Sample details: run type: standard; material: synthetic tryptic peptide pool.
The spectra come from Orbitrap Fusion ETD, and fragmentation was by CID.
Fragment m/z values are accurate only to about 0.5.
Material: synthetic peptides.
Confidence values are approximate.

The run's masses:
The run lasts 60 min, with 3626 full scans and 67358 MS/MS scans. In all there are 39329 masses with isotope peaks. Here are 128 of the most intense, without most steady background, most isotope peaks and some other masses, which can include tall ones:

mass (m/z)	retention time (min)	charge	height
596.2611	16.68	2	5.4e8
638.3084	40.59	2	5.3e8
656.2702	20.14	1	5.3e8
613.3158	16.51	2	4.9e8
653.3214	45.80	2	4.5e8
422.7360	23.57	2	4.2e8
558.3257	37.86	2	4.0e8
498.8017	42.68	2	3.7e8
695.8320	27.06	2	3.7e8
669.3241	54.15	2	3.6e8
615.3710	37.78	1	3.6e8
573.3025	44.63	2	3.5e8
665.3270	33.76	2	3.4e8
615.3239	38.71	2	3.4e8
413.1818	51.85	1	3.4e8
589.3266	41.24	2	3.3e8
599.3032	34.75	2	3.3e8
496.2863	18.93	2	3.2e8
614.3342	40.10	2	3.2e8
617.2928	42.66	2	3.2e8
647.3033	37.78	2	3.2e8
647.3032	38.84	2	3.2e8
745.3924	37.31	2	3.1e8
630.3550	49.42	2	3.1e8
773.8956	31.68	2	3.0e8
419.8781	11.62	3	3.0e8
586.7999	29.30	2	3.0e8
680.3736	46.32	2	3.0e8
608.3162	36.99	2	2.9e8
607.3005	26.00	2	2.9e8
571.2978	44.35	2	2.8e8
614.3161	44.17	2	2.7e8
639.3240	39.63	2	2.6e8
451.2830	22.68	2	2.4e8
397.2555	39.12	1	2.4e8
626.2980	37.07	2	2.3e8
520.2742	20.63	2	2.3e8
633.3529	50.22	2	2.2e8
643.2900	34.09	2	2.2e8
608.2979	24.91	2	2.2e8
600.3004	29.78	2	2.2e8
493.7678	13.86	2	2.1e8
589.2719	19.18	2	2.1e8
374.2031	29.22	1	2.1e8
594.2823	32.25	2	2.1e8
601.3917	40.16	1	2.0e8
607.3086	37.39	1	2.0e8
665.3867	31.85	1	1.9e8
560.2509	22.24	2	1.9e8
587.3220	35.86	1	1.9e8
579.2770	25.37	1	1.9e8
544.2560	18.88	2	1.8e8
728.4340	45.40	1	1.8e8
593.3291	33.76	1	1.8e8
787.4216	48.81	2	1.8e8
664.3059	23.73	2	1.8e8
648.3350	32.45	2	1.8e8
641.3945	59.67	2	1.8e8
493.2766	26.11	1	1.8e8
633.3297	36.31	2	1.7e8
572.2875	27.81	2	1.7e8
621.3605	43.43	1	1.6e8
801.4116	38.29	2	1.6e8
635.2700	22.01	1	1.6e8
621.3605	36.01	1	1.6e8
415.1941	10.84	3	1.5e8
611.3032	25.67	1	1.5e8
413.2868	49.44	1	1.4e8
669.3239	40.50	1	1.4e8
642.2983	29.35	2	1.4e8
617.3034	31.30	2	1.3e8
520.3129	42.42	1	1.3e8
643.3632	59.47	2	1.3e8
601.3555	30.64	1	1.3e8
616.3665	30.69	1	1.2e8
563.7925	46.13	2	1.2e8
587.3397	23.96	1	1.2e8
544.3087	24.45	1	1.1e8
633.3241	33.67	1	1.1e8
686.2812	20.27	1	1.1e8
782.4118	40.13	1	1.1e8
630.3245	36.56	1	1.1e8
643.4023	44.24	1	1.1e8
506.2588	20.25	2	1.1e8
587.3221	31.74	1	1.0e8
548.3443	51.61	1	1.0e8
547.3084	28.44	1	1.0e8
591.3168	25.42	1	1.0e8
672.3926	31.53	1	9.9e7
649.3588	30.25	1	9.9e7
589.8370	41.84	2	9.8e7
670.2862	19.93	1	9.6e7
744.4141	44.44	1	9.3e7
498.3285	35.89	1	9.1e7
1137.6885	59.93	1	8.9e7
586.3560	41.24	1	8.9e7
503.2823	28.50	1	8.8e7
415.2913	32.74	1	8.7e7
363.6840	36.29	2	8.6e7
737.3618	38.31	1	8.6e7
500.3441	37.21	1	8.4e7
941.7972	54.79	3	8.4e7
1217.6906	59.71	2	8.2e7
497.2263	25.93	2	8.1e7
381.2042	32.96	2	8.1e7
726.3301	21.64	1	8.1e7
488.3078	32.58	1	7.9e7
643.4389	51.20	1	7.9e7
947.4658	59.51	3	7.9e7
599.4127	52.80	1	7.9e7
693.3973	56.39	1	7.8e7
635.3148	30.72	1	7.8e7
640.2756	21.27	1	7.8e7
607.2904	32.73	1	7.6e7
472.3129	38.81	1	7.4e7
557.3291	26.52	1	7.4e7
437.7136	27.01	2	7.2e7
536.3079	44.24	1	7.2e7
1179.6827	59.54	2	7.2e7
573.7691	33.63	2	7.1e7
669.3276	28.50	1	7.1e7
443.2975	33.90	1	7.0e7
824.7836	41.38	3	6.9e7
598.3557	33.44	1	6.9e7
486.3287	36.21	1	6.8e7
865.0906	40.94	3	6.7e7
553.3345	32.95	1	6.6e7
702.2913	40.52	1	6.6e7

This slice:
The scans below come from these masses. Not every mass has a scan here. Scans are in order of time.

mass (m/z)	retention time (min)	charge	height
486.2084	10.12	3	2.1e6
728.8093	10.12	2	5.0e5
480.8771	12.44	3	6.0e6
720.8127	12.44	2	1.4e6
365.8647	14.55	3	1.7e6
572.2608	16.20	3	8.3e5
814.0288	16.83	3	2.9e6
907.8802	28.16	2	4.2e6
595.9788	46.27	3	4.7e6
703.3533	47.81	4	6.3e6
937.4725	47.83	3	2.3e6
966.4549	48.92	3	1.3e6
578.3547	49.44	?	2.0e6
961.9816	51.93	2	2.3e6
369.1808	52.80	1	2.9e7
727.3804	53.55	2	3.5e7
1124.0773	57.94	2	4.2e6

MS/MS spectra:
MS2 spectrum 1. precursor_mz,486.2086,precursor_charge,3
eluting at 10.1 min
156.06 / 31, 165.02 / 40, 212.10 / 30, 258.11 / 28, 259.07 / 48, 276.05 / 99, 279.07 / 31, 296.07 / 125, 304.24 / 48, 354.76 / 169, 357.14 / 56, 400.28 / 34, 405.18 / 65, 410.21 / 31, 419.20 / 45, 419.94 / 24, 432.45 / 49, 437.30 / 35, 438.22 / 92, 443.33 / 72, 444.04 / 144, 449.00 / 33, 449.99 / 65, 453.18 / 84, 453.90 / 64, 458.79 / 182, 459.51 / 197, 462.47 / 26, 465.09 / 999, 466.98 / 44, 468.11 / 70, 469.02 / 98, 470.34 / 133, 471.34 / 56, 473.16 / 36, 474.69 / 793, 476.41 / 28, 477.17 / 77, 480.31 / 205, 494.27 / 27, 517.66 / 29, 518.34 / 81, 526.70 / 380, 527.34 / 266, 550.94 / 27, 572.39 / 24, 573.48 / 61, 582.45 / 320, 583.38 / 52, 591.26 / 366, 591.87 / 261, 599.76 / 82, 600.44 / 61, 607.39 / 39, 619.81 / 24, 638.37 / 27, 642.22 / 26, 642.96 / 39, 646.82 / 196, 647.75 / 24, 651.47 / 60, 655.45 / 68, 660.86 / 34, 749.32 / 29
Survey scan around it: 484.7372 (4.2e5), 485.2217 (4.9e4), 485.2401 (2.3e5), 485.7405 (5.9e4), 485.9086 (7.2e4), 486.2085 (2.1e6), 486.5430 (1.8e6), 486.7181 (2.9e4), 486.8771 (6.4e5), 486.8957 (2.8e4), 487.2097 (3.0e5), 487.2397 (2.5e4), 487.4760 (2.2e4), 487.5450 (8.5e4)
Peaks accounted for:
* 156.06 = y1 +H
* 357.14 = y3 +SN
* 470.34 = y4 +I
* 607.39 = y5 +H
* 354.76 = y6^2+ +T
* 419.20 = y7^2+ +E
* 526.70 = y9^2+ +SQ
* 591.26 = y10^2+ +E
* 276.05 = b2 +M[Oxidation]Q
* 405.18 = b3 +E
* 749.32 = b6 +SQE
* 453.18 = y4-NH3
* 582.45 = y10-H2O^2+
* 258.11 = b2-H2O
* 480.31 = parent-H2O^3+
* 471.34 = y4 iso1
Top hit: M[Oxidation]QESQETHISNH
Estimated confidence: 0.99

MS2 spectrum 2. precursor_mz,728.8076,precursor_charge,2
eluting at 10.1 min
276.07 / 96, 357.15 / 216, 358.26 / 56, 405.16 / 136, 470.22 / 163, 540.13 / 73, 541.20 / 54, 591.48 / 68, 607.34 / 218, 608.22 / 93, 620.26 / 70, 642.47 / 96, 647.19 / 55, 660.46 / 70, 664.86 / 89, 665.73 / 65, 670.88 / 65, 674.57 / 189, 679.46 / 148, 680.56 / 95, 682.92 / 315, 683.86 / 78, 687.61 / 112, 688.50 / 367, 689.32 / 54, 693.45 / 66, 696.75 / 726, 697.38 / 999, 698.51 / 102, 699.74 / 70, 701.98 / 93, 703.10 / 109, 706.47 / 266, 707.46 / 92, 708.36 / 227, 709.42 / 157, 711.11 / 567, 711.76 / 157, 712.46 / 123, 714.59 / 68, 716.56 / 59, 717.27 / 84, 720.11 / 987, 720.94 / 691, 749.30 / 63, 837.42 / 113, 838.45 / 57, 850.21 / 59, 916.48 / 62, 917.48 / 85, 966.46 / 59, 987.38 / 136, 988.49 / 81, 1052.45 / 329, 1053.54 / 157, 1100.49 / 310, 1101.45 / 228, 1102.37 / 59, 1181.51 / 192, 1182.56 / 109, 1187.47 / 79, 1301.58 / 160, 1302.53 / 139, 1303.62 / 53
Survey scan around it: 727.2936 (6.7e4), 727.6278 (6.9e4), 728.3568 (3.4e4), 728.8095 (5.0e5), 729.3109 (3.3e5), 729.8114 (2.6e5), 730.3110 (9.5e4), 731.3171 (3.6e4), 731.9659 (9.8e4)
Same neutral mass as scan 1, at another charge and at about the same time. The peaks in common include that scan's b2, b3, b6, y3, y4, y5 and y10^2+.
Peaks accounted for:
* 357.15 = y3 +SNH
* 470.22 = y4 +I
* 607.34 = y5 +H
* 708.36 = y6 +T
* 837.42 = y7 +E
* 1052.45 = y9 +SQ
* 1181.51 = y10 +E
* 591.48 = y10^2+
* 276.07 = b2 +M[Oxidation]Q
* 405.16 = b3 +E
* 620.26 = b5 +SQ
* 749.30 = b6 +E
* 850.21 = b7 +T
* 987.38 = b8 +H
* 1100.49 = b9 +I
* 1187.47 = b10 +S
* 1301.58 = b11 +N
* 720.11 = parent-H2O^2+
* 358.26 = y3 iso1
* 608.22 = y5 iso1
* 838.45 = y7 iso1
* 988.49 = b8 iso1
* 1053.54 = y9 iso1
* 1101.45 = b9 iso1
* 1182.56 = y10 iso1
* 1302.53 = b11 iso1
Top hit: M[Oxidation]QESQETHISNH
Estimated confidence: 0.99

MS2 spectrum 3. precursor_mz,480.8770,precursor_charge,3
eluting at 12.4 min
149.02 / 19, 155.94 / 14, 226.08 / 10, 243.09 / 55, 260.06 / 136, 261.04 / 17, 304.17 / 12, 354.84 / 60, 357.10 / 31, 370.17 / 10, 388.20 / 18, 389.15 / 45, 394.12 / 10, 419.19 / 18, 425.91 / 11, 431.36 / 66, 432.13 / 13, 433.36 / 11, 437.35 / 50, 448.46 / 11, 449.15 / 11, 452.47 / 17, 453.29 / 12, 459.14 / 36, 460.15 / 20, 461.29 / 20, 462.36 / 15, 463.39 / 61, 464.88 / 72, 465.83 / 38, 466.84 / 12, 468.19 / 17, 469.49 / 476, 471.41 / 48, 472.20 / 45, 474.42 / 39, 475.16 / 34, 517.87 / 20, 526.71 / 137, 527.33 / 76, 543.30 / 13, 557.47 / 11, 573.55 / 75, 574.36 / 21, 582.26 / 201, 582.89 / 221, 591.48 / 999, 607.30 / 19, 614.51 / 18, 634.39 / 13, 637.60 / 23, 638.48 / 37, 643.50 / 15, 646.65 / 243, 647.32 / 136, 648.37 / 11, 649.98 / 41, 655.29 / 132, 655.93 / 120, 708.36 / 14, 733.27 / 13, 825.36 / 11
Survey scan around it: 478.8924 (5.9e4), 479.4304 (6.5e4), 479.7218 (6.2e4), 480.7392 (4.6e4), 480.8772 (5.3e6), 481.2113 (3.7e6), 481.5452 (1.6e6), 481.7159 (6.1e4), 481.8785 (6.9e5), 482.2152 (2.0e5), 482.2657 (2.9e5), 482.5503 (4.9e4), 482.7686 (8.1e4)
Against scan 2, this peptide measures about 15.99 Da lighter. Shared peaks include that scan's y3 and y10^2+. Shifted by that mass: scan 2's b2 to 260.06, b3 to 389.15.
Peaks accounted for:
* 357.10 = y3 +SNH
* 354.84 = y6^2+ +THI
* 526.71 = y9^2+ +SQE
* 591.48 = y10^2+ +E
* 655.29 = y11^2+ +Q
* 437.35 = y11^3+
* 260.06 = b2 +MQ
* 389.15 = b3 +E
* 582.26 = y10-H2O^2+
* 243.09 = b2-NH3
* 459.14 = b4-NH3
* 646.65 = y11-H2O^2+ or y11-NH3^2+
Top hit: MQESQETHISNH
Estimated confidence: 0.99

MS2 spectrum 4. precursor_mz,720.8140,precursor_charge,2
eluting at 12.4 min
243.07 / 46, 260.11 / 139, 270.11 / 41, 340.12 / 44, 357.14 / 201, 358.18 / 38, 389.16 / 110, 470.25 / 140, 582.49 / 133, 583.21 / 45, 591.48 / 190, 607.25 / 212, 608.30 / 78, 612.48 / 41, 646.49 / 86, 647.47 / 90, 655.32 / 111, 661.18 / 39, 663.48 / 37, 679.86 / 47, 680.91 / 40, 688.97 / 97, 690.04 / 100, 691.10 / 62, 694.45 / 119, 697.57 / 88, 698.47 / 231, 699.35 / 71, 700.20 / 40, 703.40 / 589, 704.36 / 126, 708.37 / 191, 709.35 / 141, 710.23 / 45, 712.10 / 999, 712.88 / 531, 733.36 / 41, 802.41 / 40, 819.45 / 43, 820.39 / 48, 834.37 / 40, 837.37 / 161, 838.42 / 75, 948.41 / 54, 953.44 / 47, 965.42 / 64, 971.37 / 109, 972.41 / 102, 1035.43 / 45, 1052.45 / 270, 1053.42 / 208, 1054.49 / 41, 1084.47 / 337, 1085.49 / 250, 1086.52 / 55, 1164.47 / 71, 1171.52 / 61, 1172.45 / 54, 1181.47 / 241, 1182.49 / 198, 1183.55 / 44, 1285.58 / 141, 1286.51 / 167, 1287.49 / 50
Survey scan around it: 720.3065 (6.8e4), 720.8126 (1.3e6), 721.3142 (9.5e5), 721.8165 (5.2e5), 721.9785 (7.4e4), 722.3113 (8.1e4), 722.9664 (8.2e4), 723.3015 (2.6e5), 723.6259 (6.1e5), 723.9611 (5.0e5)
The same neutral mass as scan 3, at another charge and at about the same time. The peaks in common include scan 3's b2, b3, y3, y10^2+ and y11^2+.
Peaks accounted for:
* 270.11 = y2 +NH
* 357.14 = y3 +S
* 470.25 = y4 +I
* 607.25 = y5 +H
* 708.37 = y6 +T
* 837.37 = y7 +E
* 965.42 = y8 +Q
* 1052.45 = y9 +S
* 1181.47 = y10 +E
* 591.48 = y10^2+
* 655.32 = y11^2+ +Q
* 260.11 = b2 +MQ
* 389.16 = b3 +E
* 733.36 = b6 +SQE
* 834.37 = b7 +T
* 971.37 = b8 +H
* 1084.47 = b9 +I
* 1171.52 = b10 +S
* 1285.58 = b11 +N
* 340.12 = y3-NH3
* 819.45 = y7-H2O
* 820.39 = y7-NH3
* 948.41 = y8-NH3
* 1035.43 = y9-NH3
* 1164.47 = y10-NH3
* 582.49 = y10-H2O^2+
* 646.49 = y11-H2O^2+
* 243.07 = b2-NH3
* 953.44 = b8-H2O
* 712.10 = parent-H2O^2+
* 358.18 = y3 iso1
* 608.30 = y5 iso1
* 838.42 = y7 iso1
* 1053.42 = y9 iso1
* 1085.49 = b9 iso1
* 1172.45 = b10 iso1
* 1182.49 = y10 iso1
Top hit: MQESQETHISNH
Estimated confidence: 0.99

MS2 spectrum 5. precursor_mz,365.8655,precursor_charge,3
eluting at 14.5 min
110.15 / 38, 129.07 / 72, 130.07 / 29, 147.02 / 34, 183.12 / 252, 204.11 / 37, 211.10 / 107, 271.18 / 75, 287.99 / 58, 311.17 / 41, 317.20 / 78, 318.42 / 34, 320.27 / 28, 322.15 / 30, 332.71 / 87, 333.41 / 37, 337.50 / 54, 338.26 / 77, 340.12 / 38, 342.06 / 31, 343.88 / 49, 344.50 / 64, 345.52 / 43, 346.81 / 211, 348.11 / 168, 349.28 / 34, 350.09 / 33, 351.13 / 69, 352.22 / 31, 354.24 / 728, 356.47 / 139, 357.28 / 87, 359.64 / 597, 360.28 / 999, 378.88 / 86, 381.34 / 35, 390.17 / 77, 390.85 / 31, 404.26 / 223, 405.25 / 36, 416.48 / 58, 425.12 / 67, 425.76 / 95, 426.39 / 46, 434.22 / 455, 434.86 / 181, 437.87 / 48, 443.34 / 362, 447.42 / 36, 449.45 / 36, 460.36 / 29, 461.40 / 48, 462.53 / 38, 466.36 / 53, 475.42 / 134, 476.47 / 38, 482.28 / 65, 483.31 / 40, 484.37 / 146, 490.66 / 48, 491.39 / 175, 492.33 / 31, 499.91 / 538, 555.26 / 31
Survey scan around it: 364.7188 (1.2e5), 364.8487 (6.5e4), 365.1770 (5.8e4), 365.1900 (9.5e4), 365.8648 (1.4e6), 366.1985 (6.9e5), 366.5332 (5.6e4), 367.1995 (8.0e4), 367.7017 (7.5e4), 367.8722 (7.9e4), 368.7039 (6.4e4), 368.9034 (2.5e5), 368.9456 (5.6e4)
Peaks accounted for:
* 147.02 = y1 +K
* 204.11 = y2 +G
* 317.20 = y3 +L
* 404.26 = y4 +S
* 378.88 = y7^2+ +TNH
* 443.34 = y8^2+ +E
* 499.91 = y9^2+ +L
* 211.10 = b2 +PL
* 340.12 = b3 +E
* 555.26 = b5 +TN
* 346.81 = b6^2+ +H
* 475.42 = b9^2+ +SLG
* 183.12 = a2
* 360.28 = parent-H2O^3+
* 110.15 = immonium H
* 405.25 = y4 iso1
Top hit: PLETNHSLGK
Estimated confidence: 0.99

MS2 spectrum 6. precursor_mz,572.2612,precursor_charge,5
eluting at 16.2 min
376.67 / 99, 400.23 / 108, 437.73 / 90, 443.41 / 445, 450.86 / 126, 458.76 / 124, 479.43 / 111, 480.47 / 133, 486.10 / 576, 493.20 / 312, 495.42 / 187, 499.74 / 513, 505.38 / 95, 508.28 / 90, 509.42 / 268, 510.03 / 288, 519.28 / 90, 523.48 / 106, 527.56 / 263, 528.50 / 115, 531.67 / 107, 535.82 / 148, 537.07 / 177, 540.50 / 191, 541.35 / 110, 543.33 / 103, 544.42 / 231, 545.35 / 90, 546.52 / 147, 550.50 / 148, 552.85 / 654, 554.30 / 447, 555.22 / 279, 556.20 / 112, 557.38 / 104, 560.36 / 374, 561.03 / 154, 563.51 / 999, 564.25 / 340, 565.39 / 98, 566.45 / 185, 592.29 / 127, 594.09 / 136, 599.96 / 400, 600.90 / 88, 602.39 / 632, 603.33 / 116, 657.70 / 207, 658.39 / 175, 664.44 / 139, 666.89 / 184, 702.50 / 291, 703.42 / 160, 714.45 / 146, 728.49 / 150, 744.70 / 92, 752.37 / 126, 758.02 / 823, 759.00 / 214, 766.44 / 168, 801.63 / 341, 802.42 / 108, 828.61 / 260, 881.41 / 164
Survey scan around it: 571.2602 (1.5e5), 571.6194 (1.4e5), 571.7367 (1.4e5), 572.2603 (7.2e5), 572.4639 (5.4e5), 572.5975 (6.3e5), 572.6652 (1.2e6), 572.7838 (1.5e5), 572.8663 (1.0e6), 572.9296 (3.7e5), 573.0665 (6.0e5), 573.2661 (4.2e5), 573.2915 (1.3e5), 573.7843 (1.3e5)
Peaks accounted for: none
Top hit: no confident match

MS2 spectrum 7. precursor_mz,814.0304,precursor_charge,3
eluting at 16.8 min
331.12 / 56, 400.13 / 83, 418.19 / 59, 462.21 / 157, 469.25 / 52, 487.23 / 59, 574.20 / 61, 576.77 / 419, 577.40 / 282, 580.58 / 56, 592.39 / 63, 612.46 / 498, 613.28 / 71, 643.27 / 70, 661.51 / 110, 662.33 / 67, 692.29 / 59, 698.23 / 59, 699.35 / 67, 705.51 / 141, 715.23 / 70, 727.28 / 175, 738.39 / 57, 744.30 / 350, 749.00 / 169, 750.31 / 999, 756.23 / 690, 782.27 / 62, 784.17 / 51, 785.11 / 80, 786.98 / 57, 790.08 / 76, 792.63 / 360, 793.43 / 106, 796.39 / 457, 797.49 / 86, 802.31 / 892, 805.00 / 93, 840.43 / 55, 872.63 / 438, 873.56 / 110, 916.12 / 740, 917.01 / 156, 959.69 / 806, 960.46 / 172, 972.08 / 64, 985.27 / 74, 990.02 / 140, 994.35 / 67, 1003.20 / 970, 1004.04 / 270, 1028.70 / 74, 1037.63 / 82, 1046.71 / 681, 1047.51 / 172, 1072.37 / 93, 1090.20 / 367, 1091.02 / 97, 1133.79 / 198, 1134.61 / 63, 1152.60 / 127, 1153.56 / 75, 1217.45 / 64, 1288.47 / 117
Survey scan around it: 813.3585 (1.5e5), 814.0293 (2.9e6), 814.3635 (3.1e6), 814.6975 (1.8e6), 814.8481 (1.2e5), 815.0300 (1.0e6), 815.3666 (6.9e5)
Peaks accounted for:
* 462.21 = y4
* 840.43 = y7 +HLQ
* 1152.60 = y10 +PSQ
* 576.77 = y10^2+
* 612.46 = y11^2+ +A
* 705.51 = y13^2+ +SV
* 749.00 = y14^2+ +S
* 792.63 = y15^2+ +S
* 872.63 = y16^2+ +C[Carbamidomethyl]
* 916.12 = y17^2+ +S
* 959.69 = y18^2+ +S
* 1003.20 = y19^2+ +S
* 1046.71 = y20^2+ +S
* 698.23 = y20^3+
* 1090.20 = y21^2+ +S
* 727.28 = y21^3+
* 1133.79 = y22^2+ +S
* 756.23 = y22^3+
* 1217.45 = b13
* 1288.47 = b14 +A
* 990.02 = b20^2+
* 331.12 = b4-H2O
* 418.19 = b5-H2O
* 1037.63 = y20-H2O^2+ or y9-H2O
* 1153.56 = y10 iso1
Top hit: SSSSSSSSC[Carbamidomethyl]SSSVAPSQHLQPM[Oxidation]AK
Estimated confidence: 0.99

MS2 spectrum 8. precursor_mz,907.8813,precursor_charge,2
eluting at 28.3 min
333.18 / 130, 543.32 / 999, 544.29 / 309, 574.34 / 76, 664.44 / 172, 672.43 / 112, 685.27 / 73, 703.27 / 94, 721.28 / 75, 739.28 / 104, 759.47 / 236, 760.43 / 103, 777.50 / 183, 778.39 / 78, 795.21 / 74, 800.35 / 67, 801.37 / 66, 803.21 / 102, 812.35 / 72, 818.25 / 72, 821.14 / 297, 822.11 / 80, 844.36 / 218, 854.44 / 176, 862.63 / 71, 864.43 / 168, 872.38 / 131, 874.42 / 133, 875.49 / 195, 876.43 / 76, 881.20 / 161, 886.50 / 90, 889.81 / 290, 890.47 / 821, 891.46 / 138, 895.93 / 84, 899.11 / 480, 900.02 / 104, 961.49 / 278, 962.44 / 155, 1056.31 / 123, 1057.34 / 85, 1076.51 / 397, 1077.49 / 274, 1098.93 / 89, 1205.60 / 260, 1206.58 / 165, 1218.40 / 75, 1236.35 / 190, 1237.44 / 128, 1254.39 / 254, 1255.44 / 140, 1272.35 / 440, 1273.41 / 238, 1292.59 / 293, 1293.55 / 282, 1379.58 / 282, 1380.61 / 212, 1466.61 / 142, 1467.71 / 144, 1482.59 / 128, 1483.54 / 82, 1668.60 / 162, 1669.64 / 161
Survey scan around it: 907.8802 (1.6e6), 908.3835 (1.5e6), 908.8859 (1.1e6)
Peaks accounted for:
* 333.18 = y2 +WK
* 543.32 = y4 +PL
* 672.43 = y5 +E
* 759.47 = y6 +S
* 874.42 = y7 +D
* 961.49 = y8 +S
* 1076.51 = y9 +D
* 1205.60 = y10 +E
* 1292.59 = y11 +S
* 1379.58 = y12 +S
* 1466.61 = y13 +S
* 777.50 = y14^2+ +S
* 821.14 = y15^2+ +S
* 864.43 = y16^2+ +S
* 739.28 = b8
* 854.44 = b9 +D
* 1056.31 = b11 +SD
* 1272.35 = b13 +SE
* 1482.59 = b15 +PL
* 1668.60 = b16 +W
* 721.28 = b8-H2O
* 1254.39 = b13-H2O
* 899.11 = parent-H2O^2+
* 544.29 = y4 iso1
* 760.43 = y6 iso1
* 962.44 = y8 iso1
* 1057.34 = b11 iso1
* 1077.49 = y9 iso1
* 1206.58 = y10 iso1
* 1255.44 = b13-H2O iso1
* 1273.41 = b13 iso1
* 1293.55 = y11 iso1
* 1380.61 = y12 iso1
* 1467.71 = y13 iso1
* 1483.54 = b15 iso1
* 1669.64 = b16 iso1
Top hit: SSSSSSSEDSDSEPLWK
Estimated confidence: 0.99

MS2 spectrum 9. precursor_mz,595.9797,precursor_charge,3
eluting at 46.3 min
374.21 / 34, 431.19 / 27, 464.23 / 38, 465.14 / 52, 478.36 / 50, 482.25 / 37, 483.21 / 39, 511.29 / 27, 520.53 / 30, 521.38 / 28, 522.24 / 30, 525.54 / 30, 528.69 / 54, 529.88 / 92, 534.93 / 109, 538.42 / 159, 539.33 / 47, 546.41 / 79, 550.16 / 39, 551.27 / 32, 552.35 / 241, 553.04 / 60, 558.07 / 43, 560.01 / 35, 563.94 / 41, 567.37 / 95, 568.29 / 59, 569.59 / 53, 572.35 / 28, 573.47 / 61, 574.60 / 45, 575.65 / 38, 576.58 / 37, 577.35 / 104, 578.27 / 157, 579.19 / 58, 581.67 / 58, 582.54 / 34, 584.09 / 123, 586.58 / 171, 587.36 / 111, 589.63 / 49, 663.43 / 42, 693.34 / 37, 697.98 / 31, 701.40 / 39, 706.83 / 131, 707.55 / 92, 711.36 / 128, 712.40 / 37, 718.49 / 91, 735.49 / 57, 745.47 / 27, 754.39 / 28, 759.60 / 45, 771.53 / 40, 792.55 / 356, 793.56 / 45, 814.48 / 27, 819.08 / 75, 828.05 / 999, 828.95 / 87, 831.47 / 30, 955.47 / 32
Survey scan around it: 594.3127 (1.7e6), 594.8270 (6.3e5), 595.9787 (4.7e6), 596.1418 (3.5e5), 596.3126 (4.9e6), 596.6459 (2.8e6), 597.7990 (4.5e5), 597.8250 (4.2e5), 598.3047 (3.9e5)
Peaks accounted for:
* 374.21 = y4
* 718.49 = y7 +KES
* 831.47 = y8 +L
* 538.42 = y10^2+ +PF
* 711.36 = b6
* 955.47 = b8 +PF
* 534.93 = b9^2+ +L
* 706.83 = b12^2+ +KES
* 792.55 = b14^2+ +GN
* 828.05 = b15^2+ +A
* 552.35 = b15^3+ or y15-H2O^3+
* 712.40 = b6 iso1
Top hit: LHIDMTPFLKESGNAL
Estimated confidence: 0.99

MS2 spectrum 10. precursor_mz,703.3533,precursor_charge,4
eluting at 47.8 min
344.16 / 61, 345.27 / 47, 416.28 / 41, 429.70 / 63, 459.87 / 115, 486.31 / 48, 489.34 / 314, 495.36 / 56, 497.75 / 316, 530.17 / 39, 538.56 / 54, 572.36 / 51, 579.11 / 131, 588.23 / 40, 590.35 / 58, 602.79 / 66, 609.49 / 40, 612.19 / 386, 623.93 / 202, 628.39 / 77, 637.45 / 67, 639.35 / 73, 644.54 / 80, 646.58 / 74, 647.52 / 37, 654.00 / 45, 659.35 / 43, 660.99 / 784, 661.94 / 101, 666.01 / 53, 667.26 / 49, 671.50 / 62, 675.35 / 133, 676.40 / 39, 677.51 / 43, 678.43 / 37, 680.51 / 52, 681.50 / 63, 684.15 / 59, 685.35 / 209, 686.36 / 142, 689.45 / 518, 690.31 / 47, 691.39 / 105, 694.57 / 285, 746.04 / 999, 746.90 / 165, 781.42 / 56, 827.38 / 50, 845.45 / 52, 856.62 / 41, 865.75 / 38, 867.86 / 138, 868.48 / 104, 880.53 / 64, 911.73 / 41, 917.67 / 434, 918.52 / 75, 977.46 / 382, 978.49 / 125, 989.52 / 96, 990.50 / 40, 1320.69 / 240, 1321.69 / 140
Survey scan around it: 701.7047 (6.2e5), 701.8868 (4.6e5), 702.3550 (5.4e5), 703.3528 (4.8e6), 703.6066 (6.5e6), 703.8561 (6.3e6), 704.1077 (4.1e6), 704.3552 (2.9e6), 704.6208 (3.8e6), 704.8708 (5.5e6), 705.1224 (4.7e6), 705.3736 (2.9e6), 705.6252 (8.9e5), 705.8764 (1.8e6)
Peaks accounted for:
* 781.42 = y7
* 880.53 = y8 +V
* 977.46 = y9 +P
* 489.34 = y9^2+
* 1320.69 = y12 +PFV
* 660.99 = y12^2+
* 911.73 = y16^2+
* 588.23 = b5
* 989.52 = b9
* 495.36 = b9^2+
* 623.93 = b11^2+ +PC[Carbamidomethyl]
* 689.45 = b12^2+ +M
* 459.87 = b12^3+
* 746.04 = b13^2+ +I
* 497.75 = b13^3+
* 867.86 = b15^2+ +PF
* 579.11 = b15^3+
* 917.67 = b16^2+ +V
* 685.35 = b6-NH3
* 612.19 = b16^3+ or y11^2+
* 978.49 = y9 iso1
* 990.50 = b9 iso1
* 1321.69 = y12 iso1
Top hit: HSLHLNSSIPC[Carbamidomethyl]MIPFVPVAYDTSPK
Estimated confidence: 0.99

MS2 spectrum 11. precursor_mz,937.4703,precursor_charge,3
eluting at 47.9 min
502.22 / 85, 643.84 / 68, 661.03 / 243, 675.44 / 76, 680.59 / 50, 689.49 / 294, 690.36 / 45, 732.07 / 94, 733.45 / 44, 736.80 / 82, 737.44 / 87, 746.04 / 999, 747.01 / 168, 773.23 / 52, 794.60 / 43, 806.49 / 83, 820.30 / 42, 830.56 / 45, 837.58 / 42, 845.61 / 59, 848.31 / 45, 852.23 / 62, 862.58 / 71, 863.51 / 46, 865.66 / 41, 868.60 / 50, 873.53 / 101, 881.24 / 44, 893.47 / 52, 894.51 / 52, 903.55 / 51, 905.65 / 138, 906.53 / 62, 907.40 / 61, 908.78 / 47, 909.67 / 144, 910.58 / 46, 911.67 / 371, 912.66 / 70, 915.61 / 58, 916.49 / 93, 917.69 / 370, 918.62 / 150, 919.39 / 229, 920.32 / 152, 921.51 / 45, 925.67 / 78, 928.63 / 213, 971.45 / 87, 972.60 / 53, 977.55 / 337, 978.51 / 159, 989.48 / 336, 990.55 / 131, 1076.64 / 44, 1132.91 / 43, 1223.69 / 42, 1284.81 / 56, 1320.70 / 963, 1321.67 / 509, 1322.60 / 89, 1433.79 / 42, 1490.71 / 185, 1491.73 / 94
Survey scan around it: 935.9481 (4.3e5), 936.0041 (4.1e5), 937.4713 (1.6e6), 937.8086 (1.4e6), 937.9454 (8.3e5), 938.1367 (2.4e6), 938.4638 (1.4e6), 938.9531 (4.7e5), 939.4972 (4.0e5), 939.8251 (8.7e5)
The same neutral mass as scan 10, at another charge and at about the same time. Recurring here: scan 10's b9, b12^2+, b13^2+, b16^2+, y9, y12, y12^2+ and y16^2+.
Peaks accounted for:
* 977.55 = y9
* 1076.64 = y10 +V
* 1223.69 = y11 +F
* 1320.70 = y12 +P
* 661.03 = y12^2+
* 1433.79 = y13 +I
* 911.67 = y16^2+ +PC[Carbamidomethyl]M
* 989.48 = b9
* 689.49 = b12^2+ +PC[Carbamidomethyl]M
* 1490.71 = b13 +I
* 746.04 = b13^2+
* 794.60 = b14^2+ +P
* 917.69 = b16^2+ +FV
* 971.45 = b9-H2O
* 736.80 = b13-H2O^2+
* 972.60 = b9-H2O iso1
* 978.51 = y9 iso1
* 990.55 = b9 iso1
* 1321.67 = y12 iso1
* 1491.73 = b13 iso1
Top hit: HSLHLNSSIPC[Carbamidomethyl]MIPFVPVAYDTSPK
Estimated confidence: 0.90

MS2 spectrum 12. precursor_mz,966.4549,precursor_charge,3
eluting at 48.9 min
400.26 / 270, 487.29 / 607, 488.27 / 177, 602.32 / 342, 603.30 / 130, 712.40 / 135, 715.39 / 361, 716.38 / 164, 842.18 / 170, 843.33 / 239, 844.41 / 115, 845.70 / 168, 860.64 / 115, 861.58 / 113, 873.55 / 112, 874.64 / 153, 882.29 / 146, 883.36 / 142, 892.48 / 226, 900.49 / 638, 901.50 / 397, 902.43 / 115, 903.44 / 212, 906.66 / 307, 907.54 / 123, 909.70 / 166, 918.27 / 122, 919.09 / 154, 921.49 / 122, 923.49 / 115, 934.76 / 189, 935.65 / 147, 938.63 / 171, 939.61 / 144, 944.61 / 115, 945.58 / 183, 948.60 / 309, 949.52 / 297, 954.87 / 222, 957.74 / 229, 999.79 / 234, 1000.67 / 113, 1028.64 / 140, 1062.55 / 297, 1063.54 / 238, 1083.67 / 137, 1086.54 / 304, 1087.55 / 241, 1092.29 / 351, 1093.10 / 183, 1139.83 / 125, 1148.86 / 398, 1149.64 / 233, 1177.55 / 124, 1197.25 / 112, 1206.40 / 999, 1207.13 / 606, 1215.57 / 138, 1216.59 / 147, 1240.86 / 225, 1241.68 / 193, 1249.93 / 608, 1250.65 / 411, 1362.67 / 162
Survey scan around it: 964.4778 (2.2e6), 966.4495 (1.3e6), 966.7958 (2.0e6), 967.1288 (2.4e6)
Peaks accounted for:
* 400.26 = y3 +PQR
* 487.29 = y4 +S
* 602.32 = y5 +D
* 715.39 = y6 +L
* 843.33 = y7 +Q
* 900.49 = y8 +G
* 1086.54 = y9 +W
* 1215.57 = y10 +E
* 892.48 = b8
* 1062.55 = b10 +AV
* 1177.55 = b11 +D
* 842.18 = b15^2+
* 906.66 = b16^2+ +E
* 999.79 = b17^2+ +W
* 1092.29 = b19^2+ +GQ
* 1148.86 = b20^2+ +L
* 1206.40 = b21^2+ +D
* 1249.93 = b22^2+ +S
* 945.58 = b9-H2O
* 1197.25 = b21-H2O^2+
* 488.27 = y4 iso1
* 603.30 = y5 iso1
* 716.38 = y6 iso1
* 844.41 = y7 iso1
* 901.50 = y8 iso1
* 1063.54 = b10 iso1
* 1087.55 = y9 iso1
Top hit: ESVSFKDVAVDFTQEEWGQLDSPQR
Estimated confidence: 0.90

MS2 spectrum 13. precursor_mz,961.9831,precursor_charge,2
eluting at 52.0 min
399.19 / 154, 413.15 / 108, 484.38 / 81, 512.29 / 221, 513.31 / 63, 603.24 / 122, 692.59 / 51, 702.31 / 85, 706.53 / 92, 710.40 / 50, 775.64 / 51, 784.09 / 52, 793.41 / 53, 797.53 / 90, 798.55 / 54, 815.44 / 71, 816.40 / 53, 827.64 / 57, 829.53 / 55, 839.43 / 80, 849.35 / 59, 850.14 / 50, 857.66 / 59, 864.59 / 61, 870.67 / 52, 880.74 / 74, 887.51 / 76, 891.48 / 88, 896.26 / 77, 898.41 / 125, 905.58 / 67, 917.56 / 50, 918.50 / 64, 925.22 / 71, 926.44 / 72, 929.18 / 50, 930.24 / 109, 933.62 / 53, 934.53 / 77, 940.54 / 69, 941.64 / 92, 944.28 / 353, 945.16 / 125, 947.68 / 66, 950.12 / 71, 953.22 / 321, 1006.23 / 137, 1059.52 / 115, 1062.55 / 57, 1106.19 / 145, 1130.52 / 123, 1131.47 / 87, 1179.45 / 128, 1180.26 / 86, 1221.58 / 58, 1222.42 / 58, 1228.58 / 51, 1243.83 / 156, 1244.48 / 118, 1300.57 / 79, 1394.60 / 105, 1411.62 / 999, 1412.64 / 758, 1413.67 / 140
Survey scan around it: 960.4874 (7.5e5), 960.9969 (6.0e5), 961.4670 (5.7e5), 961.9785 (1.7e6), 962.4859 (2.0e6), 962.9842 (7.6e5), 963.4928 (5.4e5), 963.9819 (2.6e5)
Peaks accounted for:
* 603.24 = y5
* 702.31 = y6 +V
* 815.44 = y7 +L
* 944.28 = y8 +E
* 1059.52 = y9 +D
* 1130.52 = y10 +A
* 1411.62 = y13 +PAL
* 706.53 = y13^2+
* 905.58 = y17^2+
* 399.19 = b4
* 512.29 = b5 +I
* 793.41 = b8 +PAL
* 864.59 = b9 +A
* 1221.58 = b12 +DEL
* 926.44 = y8-H2O
* 1394.60 = y13-NH3
* 484.38 = a5
* 953.22 = parent-H2O^2+
* 513.31 = b5 iso1
* 945.16 = y8 iso1
* 1131.47 = y10 iso1
* 1412.64 = y13 iso1
Top hit: LVDAIPALADELVM[Oxidation]EHGN
Estimated confidence: 0.99

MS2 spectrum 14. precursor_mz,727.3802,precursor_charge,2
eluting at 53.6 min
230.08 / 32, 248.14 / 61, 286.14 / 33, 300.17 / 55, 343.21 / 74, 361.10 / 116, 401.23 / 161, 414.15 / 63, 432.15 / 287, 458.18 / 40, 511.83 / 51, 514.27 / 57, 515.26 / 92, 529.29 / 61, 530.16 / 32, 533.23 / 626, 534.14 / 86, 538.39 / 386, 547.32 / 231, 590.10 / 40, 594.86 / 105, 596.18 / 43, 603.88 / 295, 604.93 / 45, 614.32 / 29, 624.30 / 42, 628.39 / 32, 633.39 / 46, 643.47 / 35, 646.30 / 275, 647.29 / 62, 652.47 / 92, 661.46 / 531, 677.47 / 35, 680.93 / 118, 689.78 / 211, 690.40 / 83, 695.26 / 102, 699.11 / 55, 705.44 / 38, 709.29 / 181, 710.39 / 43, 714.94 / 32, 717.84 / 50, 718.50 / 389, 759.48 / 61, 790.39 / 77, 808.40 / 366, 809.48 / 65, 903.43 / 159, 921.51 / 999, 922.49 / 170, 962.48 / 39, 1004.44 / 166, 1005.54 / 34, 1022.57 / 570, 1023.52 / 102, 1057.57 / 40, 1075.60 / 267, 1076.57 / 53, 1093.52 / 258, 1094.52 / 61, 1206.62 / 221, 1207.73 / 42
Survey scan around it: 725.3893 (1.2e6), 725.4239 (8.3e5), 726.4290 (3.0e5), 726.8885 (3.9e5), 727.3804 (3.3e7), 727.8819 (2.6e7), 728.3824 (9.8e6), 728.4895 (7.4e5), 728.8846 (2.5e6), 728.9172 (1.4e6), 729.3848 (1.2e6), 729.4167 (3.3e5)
Peaks accounted for:
* 248.14 = y3 +DGG
* 361.10 = y4 +L
* 432.15 = y5 +A
* 533.23 = y6 +T
* 646.30 = y7 +L
* 759.48 = y8 +L
* 695.26 = b6
* 808.40 = b7 +L
* 921.51 = b8 +L
* 1022.57 = b9 +T
* 1093.52 = b10 +A
* 547.32 = b10^2+
* 1206.62 = b11 +L
* 661.46 = b12^2+ +D
* 689.78 = b13^2+ +G
* 230.08 = y3-H2O
* 343.21 = y4-H2O
* 414.15 = y5-H2O
* 515.26 = y6-H2O
* 628.39 = y7-H2O
* 790.39 = b7-H2O
* 903.43 = b8-H2O
* 1004.44 = b9-H2O
* 1075.60 = b10-H2O
* 538.39 = b10-H2O^2+
* 718.50 = parent-H2O^2+
* 534.14 = y6 iso1
* 647.29 = y7 iso1
* 809.48 = b7 iso1
* 922.49 = b8 iso1
* 1005.54 = b9-H2O iso1
* 1023.52 = b9 iso1
* 1076.57 = b10-H2O iso1
* 1094.52 = b10 iso1
* 1207.73 = b11 iso1
Top hit: ETVHDLLLTALDGG
Estimated confidence: 0.99

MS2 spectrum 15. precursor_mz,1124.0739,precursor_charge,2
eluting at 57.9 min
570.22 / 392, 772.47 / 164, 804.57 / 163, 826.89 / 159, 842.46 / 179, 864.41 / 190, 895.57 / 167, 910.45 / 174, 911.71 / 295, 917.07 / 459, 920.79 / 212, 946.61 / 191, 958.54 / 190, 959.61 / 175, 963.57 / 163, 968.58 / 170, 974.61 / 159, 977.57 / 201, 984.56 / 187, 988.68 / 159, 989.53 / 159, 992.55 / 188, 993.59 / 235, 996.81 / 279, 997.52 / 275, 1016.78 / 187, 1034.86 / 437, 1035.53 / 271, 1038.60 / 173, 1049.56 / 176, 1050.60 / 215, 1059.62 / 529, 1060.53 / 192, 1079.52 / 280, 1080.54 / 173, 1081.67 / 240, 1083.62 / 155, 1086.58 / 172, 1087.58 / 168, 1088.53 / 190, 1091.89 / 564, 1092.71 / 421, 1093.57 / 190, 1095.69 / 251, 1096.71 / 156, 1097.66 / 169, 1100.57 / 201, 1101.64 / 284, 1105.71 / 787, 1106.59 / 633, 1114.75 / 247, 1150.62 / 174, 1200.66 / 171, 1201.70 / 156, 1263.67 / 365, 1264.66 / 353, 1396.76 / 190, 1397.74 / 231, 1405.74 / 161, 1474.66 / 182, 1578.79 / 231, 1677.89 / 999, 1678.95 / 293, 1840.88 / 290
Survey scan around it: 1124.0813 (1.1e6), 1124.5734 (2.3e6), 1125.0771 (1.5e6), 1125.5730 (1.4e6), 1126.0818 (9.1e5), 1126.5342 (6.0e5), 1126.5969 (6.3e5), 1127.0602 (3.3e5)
Peaks accounted for:
* 570.22 = y4
* 917.07 = y16^2+
* 1150.62 = b11
* 1263.67 = b12 +L
* 1578.79 = b15 +SDL
* 1677.89 = b16 +V
* 1840.88 = b17 +Y
* 977.57 = b18^2+ +L
* 1079.52 = y9-H2O
* 1080.54 = y9-H2O iso1
* 1264.66 = b12 iso1
* 1678.95 = b16 iso1
Top hit: ITSLPAM[Oxidation]HLGLLSDLVYLDC[Carbamidomethyl]
Estimated confidence: 0.90

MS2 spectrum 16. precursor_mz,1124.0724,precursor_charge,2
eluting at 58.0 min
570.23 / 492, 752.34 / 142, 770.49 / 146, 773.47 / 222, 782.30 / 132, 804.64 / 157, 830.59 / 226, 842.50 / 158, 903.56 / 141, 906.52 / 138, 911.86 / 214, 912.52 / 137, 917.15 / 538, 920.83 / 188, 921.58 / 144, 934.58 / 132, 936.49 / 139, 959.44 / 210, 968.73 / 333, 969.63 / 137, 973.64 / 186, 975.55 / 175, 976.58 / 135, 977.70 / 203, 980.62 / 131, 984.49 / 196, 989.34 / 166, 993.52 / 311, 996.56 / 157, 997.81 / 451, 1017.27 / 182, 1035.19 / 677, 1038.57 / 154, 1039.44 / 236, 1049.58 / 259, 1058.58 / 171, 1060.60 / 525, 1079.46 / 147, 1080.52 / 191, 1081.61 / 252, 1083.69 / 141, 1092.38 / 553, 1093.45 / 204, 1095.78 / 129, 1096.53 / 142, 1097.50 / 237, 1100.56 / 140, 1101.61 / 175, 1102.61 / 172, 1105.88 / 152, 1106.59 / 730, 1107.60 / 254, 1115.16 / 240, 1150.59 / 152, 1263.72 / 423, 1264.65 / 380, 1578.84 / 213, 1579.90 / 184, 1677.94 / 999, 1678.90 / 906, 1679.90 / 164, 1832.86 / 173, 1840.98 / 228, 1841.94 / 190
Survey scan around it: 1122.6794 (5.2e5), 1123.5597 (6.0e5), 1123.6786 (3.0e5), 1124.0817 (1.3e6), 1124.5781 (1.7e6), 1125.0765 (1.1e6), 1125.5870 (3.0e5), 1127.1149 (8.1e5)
Same precursor as scan 15 and at about the same time. The peaks in common include that scan's b11, b12, b15, b16, b17, b18^2+, y4 and y16^2+.
Peaks accounted for:
* 570.23 = y4
* 782.30 = y6 +LV
* 984.49 = y8 +SD
* 1097.50 = y9 +L
* 1832.86 = y16
* 917.15 = y16^2+
* 973.64 = y17^2+ +L
* 1017.27 = y18^2+ +S
* 980.62 = b9
* 1150.59 = b11 +GL
* 1263.72 = b12 +L
* 1578.84 = b15 +SDL
* 1677.94 = b16 +V
* 1840.98 = b17 +Y
* 977.70 = b18^2+ +L
* 1035.19 = b19^2+ +D
* 1079.46 = y9-H2O
* 1080.52 = y9-NH3
* 1115.16 = parent-H2O^2+
* 1264.65 = b12 iso1
* 1579.90 = b15 iso1
* 1678.90 = b16 iso1
* 1841.94 = b17 iso1
Top hit: ITSLPAM[Oxidation]HLGLLSDLVYLDC[Carbamidomethyl]
Estimated confidence: 0.99

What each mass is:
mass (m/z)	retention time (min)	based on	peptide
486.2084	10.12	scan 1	M[Oxidation]QESQETHISNH
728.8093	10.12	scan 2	M[Oxidation]QESQETHISNH
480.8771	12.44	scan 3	MQESQETHISNH
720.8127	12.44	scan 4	MQESQETHISNH
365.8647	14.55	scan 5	PLETNHSLGK
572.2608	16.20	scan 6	no label
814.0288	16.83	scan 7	SSSSSSSSC[Carbamidomethyl]SSSVAPSQHLQPM[Oxidation]AK
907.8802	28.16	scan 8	SSSSSSSEDSDSEPLWK
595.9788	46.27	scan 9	LHIDMTPFLKESGNAL
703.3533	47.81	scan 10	HSLHLNSSIPC[Carbamidomethyl]MIPFVPVAYDTSPK
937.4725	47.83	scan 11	HSLHLNSSIPC[Carbamidomethyl]MIPFVPVAYDTSPK
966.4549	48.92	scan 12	ESVSFKDVAVDFTQEEWGQLDSPQR
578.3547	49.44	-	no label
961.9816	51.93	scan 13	LVDAIPALADELVM[Oxidation]EHGN
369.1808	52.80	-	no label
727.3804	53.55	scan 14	ETVHDLLLTALDGG
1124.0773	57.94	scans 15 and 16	ITSLPAM[Oxidation]HLGLLSDLVYLDC[Carbamidomethyl]